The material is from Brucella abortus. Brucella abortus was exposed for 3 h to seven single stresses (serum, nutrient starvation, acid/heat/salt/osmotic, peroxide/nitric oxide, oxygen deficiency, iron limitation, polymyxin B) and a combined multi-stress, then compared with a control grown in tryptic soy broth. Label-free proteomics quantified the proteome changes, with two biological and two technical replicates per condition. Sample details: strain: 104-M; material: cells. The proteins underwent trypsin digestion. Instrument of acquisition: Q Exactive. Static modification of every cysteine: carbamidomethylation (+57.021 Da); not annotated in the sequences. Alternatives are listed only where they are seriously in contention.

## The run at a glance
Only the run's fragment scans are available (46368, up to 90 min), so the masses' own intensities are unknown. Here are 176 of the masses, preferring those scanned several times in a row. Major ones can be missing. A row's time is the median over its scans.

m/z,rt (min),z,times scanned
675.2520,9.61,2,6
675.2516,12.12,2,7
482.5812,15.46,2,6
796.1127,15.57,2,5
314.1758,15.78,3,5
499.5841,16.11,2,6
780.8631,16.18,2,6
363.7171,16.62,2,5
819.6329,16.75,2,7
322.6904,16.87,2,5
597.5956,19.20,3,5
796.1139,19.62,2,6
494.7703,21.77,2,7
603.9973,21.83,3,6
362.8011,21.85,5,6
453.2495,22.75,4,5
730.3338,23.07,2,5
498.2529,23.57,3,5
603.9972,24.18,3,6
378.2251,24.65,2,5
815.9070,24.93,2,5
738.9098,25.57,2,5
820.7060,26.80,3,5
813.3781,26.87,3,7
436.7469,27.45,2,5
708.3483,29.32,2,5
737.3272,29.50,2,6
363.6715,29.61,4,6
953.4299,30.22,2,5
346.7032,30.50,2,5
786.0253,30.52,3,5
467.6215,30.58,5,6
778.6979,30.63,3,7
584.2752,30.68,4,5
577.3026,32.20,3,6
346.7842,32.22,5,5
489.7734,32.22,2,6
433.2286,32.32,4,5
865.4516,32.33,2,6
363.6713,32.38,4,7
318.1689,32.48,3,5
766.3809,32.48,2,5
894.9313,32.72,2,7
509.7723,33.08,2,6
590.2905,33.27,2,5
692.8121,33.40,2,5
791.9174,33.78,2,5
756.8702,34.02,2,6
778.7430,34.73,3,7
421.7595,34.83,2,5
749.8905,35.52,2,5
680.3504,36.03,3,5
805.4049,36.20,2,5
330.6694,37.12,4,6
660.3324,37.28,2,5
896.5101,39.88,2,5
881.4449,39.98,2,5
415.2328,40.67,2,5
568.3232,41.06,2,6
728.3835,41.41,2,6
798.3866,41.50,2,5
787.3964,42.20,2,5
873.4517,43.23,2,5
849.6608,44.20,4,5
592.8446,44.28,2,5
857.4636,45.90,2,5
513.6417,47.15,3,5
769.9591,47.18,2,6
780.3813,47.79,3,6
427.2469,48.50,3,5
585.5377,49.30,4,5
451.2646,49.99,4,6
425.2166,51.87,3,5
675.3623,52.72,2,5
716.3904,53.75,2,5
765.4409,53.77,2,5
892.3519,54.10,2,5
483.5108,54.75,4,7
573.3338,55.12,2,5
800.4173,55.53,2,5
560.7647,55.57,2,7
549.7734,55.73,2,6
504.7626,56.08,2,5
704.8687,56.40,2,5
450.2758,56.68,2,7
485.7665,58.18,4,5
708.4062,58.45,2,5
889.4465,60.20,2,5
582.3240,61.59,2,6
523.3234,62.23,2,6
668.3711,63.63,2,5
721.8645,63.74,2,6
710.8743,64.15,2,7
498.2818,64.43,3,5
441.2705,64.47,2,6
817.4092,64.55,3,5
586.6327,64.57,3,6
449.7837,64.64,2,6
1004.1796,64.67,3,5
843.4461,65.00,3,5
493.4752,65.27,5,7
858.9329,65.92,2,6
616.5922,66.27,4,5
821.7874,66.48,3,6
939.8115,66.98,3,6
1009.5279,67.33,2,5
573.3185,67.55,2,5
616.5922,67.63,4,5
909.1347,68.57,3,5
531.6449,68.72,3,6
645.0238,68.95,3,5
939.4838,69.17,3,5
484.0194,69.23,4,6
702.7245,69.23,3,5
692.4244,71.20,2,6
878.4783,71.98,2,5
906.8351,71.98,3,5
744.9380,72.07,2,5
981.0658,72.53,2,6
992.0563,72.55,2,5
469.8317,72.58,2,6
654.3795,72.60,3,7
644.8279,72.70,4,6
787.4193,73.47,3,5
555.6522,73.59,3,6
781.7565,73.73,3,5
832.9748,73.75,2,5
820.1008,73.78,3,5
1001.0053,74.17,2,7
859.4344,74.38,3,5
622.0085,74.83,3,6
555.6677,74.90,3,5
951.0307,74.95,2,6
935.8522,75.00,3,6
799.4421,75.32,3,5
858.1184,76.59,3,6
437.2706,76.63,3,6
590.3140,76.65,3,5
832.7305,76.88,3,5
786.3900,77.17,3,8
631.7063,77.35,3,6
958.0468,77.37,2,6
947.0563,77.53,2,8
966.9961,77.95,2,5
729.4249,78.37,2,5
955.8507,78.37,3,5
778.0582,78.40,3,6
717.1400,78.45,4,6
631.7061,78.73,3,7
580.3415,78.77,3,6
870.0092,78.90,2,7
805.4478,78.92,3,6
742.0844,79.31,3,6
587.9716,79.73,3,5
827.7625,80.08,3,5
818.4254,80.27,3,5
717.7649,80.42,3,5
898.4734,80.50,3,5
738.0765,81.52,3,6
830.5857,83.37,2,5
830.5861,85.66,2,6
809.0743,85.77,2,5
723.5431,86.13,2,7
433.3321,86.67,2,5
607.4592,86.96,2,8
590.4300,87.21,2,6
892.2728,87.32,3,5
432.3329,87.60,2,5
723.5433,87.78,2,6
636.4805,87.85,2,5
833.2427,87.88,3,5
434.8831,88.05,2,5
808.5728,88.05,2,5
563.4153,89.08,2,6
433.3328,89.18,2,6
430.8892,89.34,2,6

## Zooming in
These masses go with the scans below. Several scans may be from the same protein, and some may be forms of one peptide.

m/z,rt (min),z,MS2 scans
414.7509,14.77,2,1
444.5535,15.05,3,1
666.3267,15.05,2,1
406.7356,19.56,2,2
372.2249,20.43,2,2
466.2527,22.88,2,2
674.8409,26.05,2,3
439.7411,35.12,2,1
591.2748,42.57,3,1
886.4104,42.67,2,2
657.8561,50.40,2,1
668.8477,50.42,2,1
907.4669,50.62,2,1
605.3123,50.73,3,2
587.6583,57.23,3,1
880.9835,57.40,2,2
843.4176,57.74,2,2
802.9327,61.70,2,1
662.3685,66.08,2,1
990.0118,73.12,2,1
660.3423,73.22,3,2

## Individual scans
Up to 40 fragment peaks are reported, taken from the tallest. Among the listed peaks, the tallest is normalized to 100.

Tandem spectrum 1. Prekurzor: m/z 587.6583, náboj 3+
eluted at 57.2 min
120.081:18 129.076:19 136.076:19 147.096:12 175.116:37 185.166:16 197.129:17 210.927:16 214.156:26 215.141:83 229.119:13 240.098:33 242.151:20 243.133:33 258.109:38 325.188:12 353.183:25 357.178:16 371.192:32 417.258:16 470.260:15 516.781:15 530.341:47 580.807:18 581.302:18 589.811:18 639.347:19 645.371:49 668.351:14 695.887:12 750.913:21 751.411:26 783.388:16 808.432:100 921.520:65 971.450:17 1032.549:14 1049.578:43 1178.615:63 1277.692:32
Top candidate: IEQLVEQLYDINKR
Assignment confidence: 99%
Ion assignments:
175.116,y1
417.258,y3
530.341,y4
645.371,y5
808.432,y6
921.520,y7
1049.578,y8
1178.615,y9
589.811,y9^2+
1277.692,y10
639.347,y10^2+
695.887,y11^2+
243.133,b2
371.192,b3
1032.549,y8-17
516.781,y8-17^2+
580.807,y9-18^2+
581.302,y9-17^2+
750.913,y12-18^2+
751.411,y12-17^2+
353.183,b3-18
215.141,a2
214.156,internal QL-28
229.119,internal VE
240.098,internal EQ-18
242.151,internal QL
258.109,internal EQ
357.178,internal VEQ
470.260,internal EQLV
136.076,immonium Y

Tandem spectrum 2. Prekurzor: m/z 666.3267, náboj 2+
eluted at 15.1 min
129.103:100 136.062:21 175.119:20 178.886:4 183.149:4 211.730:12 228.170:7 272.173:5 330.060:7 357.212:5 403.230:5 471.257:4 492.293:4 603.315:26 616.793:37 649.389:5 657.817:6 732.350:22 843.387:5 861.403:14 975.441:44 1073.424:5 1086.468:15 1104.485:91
Top candidate: VKENEEAEVER
Assignment confidence: 99%
Ion assignments:
175.119,y1
403.230,y3
603.315,y5
732.350,y6
861.403,y7
975.441,y8
1104.485,y9
616.793,y10^2+
228.170,b2
357.212,b3
471.257,b4
843.387,y7-18
1086.468,y9-18
657.817,prec-17^2+

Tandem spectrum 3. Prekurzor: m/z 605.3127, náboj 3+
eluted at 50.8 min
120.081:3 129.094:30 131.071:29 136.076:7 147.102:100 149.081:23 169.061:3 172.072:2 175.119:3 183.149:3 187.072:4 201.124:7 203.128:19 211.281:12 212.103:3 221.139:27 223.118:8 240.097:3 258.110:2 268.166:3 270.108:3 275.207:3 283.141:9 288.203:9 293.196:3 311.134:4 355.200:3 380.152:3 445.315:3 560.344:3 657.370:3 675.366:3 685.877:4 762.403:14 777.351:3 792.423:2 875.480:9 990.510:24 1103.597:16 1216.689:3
Top candidate: EGAADGPLLDLSDDAVKK
Assignment confidence: 99%
Ion assignments:
275.207,y2
445.315,y4
560.344,y5
675.366,y6
762.403,y7
875.480,y8
990.510,y9
1103.597,y10
1216.689,y11
657.370,y12^2+
685.877,y13^2+
187.072,b2
258.110,b3
169.061,b2-18
240.097,b3-18
311.134,b4-18
268.166,internal GPL
270.108,internal DGP

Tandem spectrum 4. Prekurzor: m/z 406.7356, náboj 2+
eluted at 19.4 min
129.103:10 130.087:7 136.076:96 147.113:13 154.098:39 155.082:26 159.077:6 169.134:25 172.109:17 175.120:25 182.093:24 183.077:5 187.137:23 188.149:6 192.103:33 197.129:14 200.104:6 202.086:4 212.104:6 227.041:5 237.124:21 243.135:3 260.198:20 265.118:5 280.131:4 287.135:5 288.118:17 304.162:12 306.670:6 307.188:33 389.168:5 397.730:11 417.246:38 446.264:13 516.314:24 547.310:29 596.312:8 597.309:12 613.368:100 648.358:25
Top candidate: QAPVIER
Assignment confidence: 99%
Ion assignments:
175.120,y1
304.162,y2
417.246,y3
516.314,y4
613.368,y5
307.188,y5^2+
200.104,b2
287.135,y2-17
182.093,b2-18
183.077,b2-17
280.131,b3-17
172.109,a2
397.730,prec-18^2+

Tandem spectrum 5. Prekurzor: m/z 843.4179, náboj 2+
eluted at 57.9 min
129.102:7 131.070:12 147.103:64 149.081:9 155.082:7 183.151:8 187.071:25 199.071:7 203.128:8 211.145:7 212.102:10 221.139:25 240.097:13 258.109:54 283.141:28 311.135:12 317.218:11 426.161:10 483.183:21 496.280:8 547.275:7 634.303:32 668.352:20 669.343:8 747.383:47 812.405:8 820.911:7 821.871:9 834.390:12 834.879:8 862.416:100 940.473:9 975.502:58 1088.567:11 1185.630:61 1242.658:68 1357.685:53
Against scan 3, this peptide measures about 128.10 Da lighter. Recurring here: scan 3's b2 and b3. Shifted by that mass: that scan's y4 to 317.218 (y3 here), y6 to 547.275 (y5 here), y7 to 634.303 (y6 here), y8 to 747.383 (y7 here), y9 to 862.416 (y8 here).
Top candidate: EGAADGPLLDLSDDAVK
Assignment confidence: 99%
Ion assignments:
317.218,y3
547.275,y5
634.303,y6
747.383,y7
862.416,y8
975.502,y9
1088.567,y10
1185.630,y11
1242.658,y12
1357.685,y13
187.071,b2
258.109,b3
129.102,y1-18
240.097,b3-18
311.135,b4-18
426.161,b5-18
483.183,b6-18
155.082,internal GP
183.151,internal PL-28
211.145,internal PL

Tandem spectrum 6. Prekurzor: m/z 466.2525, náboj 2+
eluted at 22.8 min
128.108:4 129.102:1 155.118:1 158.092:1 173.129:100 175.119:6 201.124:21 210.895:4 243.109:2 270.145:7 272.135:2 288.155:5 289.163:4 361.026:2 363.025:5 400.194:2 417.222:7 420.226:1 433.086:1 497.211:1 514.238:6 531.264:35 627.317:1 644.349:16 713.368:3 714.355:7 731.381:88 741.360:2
Top candidate: SLSLNQNR
Assignment confidence: 99%
Ion assignments:
175.119,y1
289.163,y2
417.222,y3
531.264,y4
644.349,y5
731.381,y6
201.124,b2
288.155,b3
158.092,y1-17
272.135,y2-17
400.194,y3-17
514.238,y4-17
627.317,y5-17
713.368,y6-18
714.355,y6-17
270.145,b3-18
173.129,a2
243.109,internal NQ

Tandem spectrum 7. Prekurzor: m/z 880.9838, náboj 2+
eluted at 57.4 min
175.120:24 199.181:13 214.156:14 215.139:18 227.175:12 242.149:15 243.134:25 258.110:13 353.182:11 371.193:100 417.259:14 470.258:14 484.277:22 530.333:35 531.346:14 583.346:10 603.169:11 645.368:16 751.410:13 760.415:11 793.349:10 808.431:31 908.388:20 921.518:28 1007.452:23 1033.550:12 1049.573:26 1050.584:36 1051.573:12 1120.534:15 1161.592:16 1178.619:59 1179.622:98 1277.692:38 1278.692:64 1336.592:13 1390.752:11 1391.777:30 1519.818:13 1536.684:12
Same neutral mass as scan 1, at another charge and at about the same time. The peaks in common include scan 1's y1, y3, y5, y6, y7, y8, y9 and y10.
Top candidate: IEQLVEQLYDINKR
Assignment confidence: 99%
Ion assignments:
175.120,y1
417.259,y3
645.368,y5
808.431,y6
921.518,y7
1049.573,y8
1178.619,y9
1277.692,y10
243.134,b2
371.193,b3
484.277,b4
583.346,b5
1161.592,y9-17
751.410,y12-17^2+
353.182,b3-18
215.139,a2
214.156,internal QL-28
242.149,internal QL
258.110,internal EQ
470.258,internal EQLV

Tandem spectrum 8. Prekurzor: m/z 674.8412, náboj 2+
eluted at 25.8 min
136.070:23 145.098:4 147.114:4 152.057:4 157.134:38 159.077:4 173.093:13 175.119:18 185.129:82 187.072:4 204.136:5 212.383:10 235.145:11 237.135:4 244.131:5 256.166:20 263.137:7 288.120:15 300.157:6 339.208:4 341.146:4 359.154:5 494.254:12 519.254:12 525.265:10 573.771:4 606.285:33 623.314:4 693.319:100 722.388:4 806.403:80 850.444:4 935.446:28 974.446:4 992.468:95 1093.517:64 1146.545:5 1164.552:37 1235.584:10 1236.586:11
Top candidate: LAATGELSSSQER
Assignment confidence: 99%
Ion assignments:
175.119,y1
519.254,y4
606.285,y5
693.319,y6
806.403,y7
935.446,y8
992.468,y9
1093.517,y10
1164.552,y11
1235.584,y12
185.129,b2
256.166,b3
1146.545,y11-18
573.771,y11-18^2+
339.208,b4-18
525.265,b6-18
157.134,a2
145.098,internal AT-28
159.077,internal TG
173.093,internal AT
187.072,internal GE
244.131,internal AAT
288.120,internal TGE
300.157,internal GEL
359.154,internal ATGE
1236.586,y12 isotope

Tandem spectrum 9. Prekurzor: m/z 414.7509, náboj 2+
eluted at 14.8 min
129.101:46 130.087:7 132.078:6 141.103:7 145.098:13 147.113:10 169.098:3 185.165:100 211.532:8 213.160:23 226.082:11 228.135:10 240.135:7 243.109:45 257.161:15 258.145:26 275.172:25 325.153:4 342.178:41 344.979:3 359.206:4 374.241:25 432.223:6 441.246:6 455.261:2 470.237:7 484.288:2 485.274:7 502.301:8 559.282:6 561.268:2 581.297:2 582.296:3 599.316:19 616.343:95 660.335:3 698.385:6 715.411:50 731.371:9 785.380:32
Top candidate: IVNQVQK
Assignment confidence: 99%
Ion assignments:
147.113,y1
275.172,y2
374.241,y3
502.301,y4
616.343,y5
715.411,y6
213.160,b2
455.261,b4
129.101,y1-18
130.087,y1-17
257.161,y2-18
258.145,y2-17
484.288,y4-18
485.274,y4-17
599.316,y5-17
698.385,y6-17
185.165,a2
228.135,internal QV
243.109,internal NQ
342.178,internal VNQ
441.246,internal VNQV
470.237,internal NQVQ

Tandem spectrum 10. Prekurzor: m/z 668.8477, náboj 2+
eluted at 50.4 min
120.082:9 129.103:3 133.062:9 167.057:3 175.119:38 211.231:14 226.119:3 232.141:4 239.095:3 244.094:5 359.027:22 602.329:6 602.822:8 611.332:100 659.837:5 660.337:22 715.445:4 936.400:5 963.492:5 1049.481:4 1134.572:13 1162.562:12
Top candidate: DQLNESNILLR with a sodium ion in place of a proton (+21.982 Da) (unlocalised)
Assignment confidence: 90%
Ion assignments:
175.119,y1
715.445,y6
611.332,y10^2+
244.094,b2
936.400,b8
1049.481,b9
1162.562,b10
963.492,y8-17
602.329,y10-18^2+
602.822,y10-17^2+
1134.572,a10
659.837,prec-18^2+
660.337,prec-17^2+

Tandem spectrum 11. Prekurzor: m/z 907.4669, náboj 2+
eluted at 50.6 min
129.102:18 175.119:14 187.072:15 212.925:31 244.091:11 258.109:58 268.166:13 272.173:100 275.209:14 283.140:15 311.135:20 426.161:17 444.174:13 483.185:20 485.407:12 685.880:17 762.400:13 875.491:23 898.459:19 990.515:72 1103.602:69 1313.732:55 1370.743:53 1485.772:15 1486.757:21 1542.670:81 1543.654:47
The same neutral mass as scan 3, at another charge and at about the same time. Shared peaks include that scan's b2, b3, y2, y7, y8, y9, y10 and y13^2+.
Top candidate: EGAADGPLLDLSDDAVKK
Assignment confidence: 99%
Ion assignments:
275.209,y2
762.400,y7
875.491,y8
990.515,y9
1103.602,y10
1313.732,y12
1370.743,y13
685.880,y13^2+
1485.772,y14
187.072,b2
258.109,b3
444.174,b5
129.102,y1-18
311.135,b4-18
426.161,b5-18
483.185,b6-18
898.459,prec-18^2+
244.091,internal ADG
268.166,internal GPL

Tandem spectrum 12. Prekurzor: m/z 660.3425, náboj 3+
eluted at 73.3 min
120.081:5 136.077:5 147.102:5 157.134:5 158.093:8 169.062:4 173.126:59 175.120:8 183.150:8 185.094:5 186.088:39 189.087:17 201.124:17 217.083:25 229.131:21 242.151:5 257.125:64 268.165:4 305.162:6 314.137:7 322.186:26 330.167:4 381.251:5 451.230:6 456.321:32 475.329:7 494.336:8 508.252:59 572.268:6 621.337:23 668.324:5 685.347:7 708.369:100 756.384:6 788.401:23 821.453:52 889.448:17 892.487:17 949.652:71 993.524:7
Top candidate: SEIQNLATETAISIGEFR
Assignment confidence: 99%
Ion assignments:
175.120,y1
322.186,y2
451.230,y3
508.252,y4
621.337,y5
708.369,y6
821.453,y7
892.487,y8
217.083,b2
330.167,b3
572.268,b5
685.347,b6
756.384,b7
158.093,y1-17
305.162,y2-17
668.324,b6-17
189.087,a2
201.124,internal IS
242.151,internal IQ
120.081,immonium F

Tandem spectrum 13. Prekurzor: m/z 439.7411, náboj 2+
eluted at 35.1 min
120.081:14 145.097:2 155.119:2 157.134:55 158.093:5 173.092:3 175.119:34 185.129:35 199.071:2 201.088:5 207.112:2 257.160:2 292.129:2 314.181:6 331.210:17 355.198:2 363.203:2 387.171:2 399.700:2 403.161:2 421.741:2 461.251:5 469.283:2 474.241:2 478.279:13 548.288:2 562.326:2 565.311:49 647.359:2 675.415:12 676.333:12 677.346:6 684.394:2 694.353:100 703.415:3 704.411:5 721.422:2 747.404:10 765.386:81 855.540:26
Top candidate: LAESFGVR
Assignment confidence: 99%
Ion assignments:
175.119,y1
331.210,y3
478.279,y4
565.311,y5
694.353,y6
765.386,y7
185.129,b2
158.093,y1-17
257.160,y2-17
314.181,y3-17
461.251,y4-17
548.288,y5-17
157.134,a2
173.092,internal AE-28
201.088,internal AE
292.129,internal SFG
120.081,immonium F

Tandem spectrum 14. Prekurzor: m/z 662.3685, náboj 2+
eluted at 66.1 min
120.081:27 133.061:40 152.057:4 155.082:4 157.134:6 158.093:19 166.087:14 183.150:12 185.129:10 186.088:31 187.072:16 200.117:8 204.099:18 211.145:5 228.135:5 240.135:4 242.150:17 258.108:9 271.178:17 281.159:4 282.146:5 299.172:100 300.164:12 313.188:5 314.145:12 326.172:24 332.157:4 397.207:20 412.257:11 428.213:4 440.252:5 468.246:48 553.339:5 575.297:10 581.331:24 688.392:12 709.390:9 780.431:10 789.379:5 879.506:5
Top candidate: NALLPIDAAIQAN
Assignment confidence: 99%
Ion assignments:
133.061,y1
204.099,y2
332.157,y3
186.088,b2
299.172,b3
412.257,b4
187.072,y2-17
314.145,y3-18
428.213,y4-17
281.159,b3-18
282.146,b3-17
158.093,a2
271.178,a3
157.134,internal AL-28
183.150,internal LP-28
185.129,internal AL
211.145,internal LP
242.150,internal IQ
258.108,internal DAA
313.188,internal AIQ
326.172,internal PID
397.207,internal PIDA
468.246,internal PIDAA
581.331,internal PIDAAI

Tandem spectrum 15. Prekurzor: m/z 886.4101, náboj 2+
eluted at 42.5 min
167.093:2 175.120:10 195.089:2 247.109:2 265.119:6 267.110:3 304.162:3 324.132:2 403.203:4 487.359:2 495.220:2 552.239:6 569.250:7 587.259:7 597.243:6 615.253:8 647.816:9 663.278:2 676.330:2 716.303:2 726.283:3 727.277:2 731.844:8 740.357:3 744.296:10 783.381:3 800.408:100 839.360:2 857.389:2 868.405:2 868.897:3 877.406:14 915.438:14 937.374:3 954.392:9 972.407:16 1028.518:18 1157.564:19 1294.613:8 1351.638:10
Top candidate: EYQGHELDPNWVER
Assignment confidence: 99%
Ion assignments:
175.120,y1
304.162,y2
800.408,y6
915.438,y7
1028.518,y8
1157.564,y9
1294.613,y10
647.816,y10^2+
1351.638,y11
676.330,y11^2+
740.357,y12^2+
615.253,b5
744.296,b6
857.389,b7
972.407,b8
783.381,y6-17
731.844,y12-17^2+
597.243,b5-18
726.283,b6-18
727.277,b6-17
839.360,b7-18
954.392,b8-18
265.119,a2
587.259,a5
716.303,a6
877.406,prec-18^2+
167.093,internal GH-28
195.089,internal GH
267.110,internal HE
324.132,internal GHE
495.220,internal HELD

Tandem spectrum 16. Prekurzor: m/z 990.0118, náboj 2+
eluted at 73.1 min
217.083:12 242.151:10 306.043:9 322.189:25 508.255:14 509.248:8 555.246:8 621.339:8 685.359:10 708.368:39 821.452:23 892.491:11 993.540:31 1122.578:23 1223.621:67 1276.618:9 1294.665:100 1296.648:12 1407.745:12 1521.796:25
Same neutral mass as scan 12, at another charge and at about the same time. The peaks in common include that scan's b2, b6, y2, y4, y5, y6, y7 and y8.
Top candidate: SEIQNLATETAISIGEFR
Assignment confidence: 99%
Ion assignments:
322.189,y2
508.255,y4
621.339,y5
708.368,y6
821.452,y7
892.491,y8
993.540,y9
1122.578,y10
1223.621,y11
1294.665,y12
1407.745,y13
1521.796,y14
217.083,b2
685.359,b6
555.246,b5-17
242.151,internal IQ

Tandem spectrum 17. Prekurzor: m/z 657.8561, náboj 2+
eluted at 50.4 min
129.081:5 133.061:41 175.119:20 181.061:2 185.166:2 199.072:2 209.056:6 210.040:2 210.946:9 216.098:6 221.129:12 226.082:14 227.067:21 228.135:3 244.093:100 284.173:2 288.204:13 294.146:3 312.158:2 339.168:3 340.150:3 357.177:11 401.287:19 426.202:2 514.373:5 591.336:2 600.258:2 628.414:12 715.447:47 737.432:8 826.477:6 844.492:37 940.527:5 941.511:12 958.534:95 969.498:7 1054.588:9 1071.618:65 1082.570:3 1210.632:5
Against scan 10, the neutral mass is about 21.98 Da lighter. The peaks in common include that scan's b2, y1 and y6.
Top candidate: DQLNESNILLR
Assignment confidence: 99%
Ion assignments:
175.119,y1
288.204,y2
401.287,y3
514.373,y4
628.414,y5
715.447,y6
844.492,y7
958.534,y8
1071.618,y9
244.093,b2
357.177,b3
600.258,b5
826.477,y7-18
940.527,y8-18
941.511,y8-17
1054.588,y9-17
591.336,y10-18^2+
226.082,b2-18
227.067,b2-17
339.168,b3-18
340.150,b3-17
216.098,a2
228.135,internal LN

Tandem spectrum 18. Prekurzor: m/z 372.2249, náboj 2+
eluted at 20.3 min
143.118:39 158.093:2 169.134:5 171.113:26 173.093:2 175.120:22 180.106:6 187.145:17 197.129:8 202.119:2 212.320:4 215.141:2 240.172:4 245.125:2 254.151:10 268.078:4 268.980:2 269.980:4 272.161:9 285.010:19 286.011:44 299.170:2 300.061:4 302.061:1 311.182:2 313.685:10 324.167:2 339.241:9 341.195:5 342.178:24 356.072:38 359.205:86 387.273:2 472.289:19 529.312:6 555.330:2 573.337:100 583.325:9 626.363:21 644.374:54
Top candidate: VATLPSR
Assignment confidence: 99%
Ion assignments:
175.120,y1
359.205,y3
472.289,y4
573.337,y5
644.374,y6
171.113,b2
272.161,b3
158.093,y1-17
245.125,y2-17
341.195,y3-18
342.178,y3-17
555.330,y5-18
626.363,y6-18
313.685,y6-18^2+
254.151,b3-18
143.118,a2
173.093,internal AT
187.145,internal TL-28
197.129,internal TL-18
215.141,internal TL

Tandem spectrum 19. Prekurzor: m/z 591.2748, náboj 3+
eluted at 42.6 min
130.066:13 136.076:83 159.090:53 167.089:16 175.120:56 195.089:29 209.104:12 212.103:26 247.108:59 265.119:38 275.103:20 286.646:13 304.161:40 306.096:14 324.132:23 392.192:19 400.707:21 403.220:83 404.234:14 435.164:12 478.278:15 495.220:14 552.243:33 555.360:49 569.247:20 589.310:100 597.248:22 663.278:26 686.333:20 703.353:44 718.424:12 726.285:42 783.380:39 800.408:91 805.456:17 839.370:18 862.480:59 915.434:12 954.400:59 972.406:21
The same neutral mass as scan 15, in a different charge state and at about the same time. Recurring here: that scan's b8, y1, y2, y6 and y7.
Top candidate: EYQGHELDPNWVER
Assignment confidence: 90%
Ion assignments:
175.120,y1
304.161,y2
589.310,y4
703.353,y5
800.408,y6
400.707,y6^2+
915.434,y7
972.406,b8
286.646,y4-17^2+
686.333,y5-17
783.380,y6-17
392.192,y6-17^2+
275.103,b2-18
597.248,b5-18
726.285,b6-18
839.370,b7-18
954.400,b8-18
265.119,a2
195.089,internal GH
212.103,internal PN
324.132,internal GHE
495.220,internal HELD
136.076,immonium Y
159.090,immonium W

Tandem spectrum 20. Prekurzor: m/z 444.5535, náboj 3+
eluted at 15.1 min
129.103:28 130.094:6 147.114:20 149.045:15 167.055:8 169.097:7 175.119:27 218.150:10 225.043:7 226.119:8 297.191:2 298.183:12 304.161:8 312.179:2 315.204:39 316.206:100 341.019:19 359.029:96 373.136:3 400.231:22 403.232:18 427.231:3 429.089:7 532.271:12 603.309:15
Same neutral mass as scan 2, in a different charge state and at about the same time. Shared peaks include that scan's y1, y3 and y5.
Top candidate: VKENEEAEVER
Assignment confidence: 99%
Ion assignments:
175.119,y1
304.161,y2
403.232,y3
532.271,y4
603.309,y5

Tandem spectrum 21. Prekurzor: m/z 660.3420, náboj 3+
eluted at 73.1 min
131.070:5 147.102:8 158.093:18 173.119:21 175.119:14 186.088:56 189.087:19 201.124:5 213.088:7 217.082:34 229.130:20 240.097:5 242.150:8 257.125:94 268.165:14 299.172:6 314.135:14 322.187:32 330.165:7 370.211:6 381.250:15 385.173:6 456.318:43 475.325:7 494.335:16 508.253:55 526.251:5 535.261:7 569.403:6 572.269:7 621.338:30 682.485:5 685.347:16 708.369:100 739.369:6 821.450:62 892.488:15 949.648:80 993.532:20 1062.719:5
Same precursor as scan 12 and at about the same time. The peaks in common include scan 12's b6, y1, y2, y4, y5, y6, y7 and y8.
Top candidate: SEIQNLATETAISIGEFR
Assignment confidence: 99%
Ion assignments:
175.119,y1
322.187,y2
508.253,y4
621.338,y5
708.369,y6
821.450,y7
892.488,y8
993.532,y9
217.082,b2
330.165,b3
572.269,b5
685.347,b6
158.093,y1-17
739.369,b7-17
189.087,a2
201.124,internal IS
242.150,internal IQ
299.172,internal NLA

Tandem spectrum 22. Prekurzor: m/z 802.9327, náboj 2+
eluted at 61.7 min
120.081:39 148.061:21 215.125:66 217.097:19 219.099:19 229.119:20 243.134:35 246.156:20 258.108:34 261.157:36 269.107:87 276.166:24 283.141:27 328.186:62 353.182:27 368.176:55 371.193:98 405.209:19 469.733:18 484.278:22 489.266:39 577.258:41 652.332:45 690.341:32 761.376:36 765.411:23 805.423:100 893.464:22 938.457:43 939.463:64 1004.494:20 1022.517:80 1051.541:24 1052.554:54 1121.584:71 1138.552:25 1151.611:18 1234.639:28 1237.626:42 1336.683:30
Against scan 7, this peptide measures about 156.10 Da lighter. The peaks in common include scan 7's b2, b3 and b4. Moved by the same mass: that scan's y3 to 261.157 (y2 here), y5 to 489.266 (y4 here), y6 to 652.332 (y5 here), y7 to 765.411 (y6 here), y9 to 1022.517 (y8 here).
Top candidate: IEQLVEQLYDINK
Assignment confidence: 99%
Ion assignments:
261.157,y2
489.266,y4
652.332,y5
765.411,y6
1022.517,y8
1121.584,y9
243.134,b2
371.193,b3
484.278,b4
353.182,b3-18
Probably co-isolated: MHVVAFDPFLSDAR [z=2] - y2 246.156, b2 269.107, b3 368.176, y7 805.423, y10 1138.552, y11 1237.626, y12 1336.683

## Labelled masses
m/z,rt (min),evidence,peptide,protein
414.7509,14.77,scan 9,IVNQVQK,rpoD
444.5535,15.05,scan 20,VKENEEAEVER,rpoD
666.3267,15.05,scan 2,VKENEEAEVER,rpoD
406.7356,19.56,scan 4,QAPVIER,rpoD
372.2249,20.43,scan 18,VATLPSR,rpoD
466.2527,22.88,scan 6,SLSLNQNR,rpoD
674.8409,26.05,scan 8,LAATGELSSSQER,rpoD
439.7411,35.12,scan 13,LAESFGVR,rpoD
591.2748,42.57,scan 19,EYQGHELDPNWVER,rpoD
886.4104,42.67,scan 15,EYQGHELDPNWVER,rpoD
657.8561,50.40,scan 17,DQLNESNILLR,rpoD
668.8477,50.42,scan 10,"DQLNESNILLR and a sodium ion in place of a proton (+21.982 Da), position not fixed by the fragments",rpoD
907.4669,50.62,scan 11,EGAADGPLLDLSDDAVKK,rpoD
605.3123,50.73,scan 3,EGAADGPLLDLSDDAVKK,rpoD
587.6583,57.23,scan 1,IEQLVEQLYDINKR,rpoD
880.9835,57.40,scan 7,IEQLVEQLYDINKR,rpoD
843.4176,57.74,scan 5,EGAADGPLLDLSDDAVK,rpoD
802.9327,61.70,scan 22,IEQLVEQLYDINK,rpoD
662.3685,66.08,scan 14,NALLPIDAAIQAN,rpoD
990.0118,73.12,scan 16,SEIQNLATETAISIGEFR,rpoD
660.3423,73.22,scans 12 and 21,SEIQNLATETAISIGEFR,rpoD

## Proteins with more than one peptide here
- Scans 1, 2, 3, 4, 5, 6, 7, 8, 9, 10, 11, 12, 13, 14, 15, 16, 17, 18, 19, 20, 21 and 22: 15 peptides of RNA polymerase sigma factor RpoD (rpoD, Q57C32). These scans cover residues 5-33, 177-187, 203-209, 290-302, 317-338, 349-356, 363-383, 401-418, 420-426 and 586-598 of its 672 residues.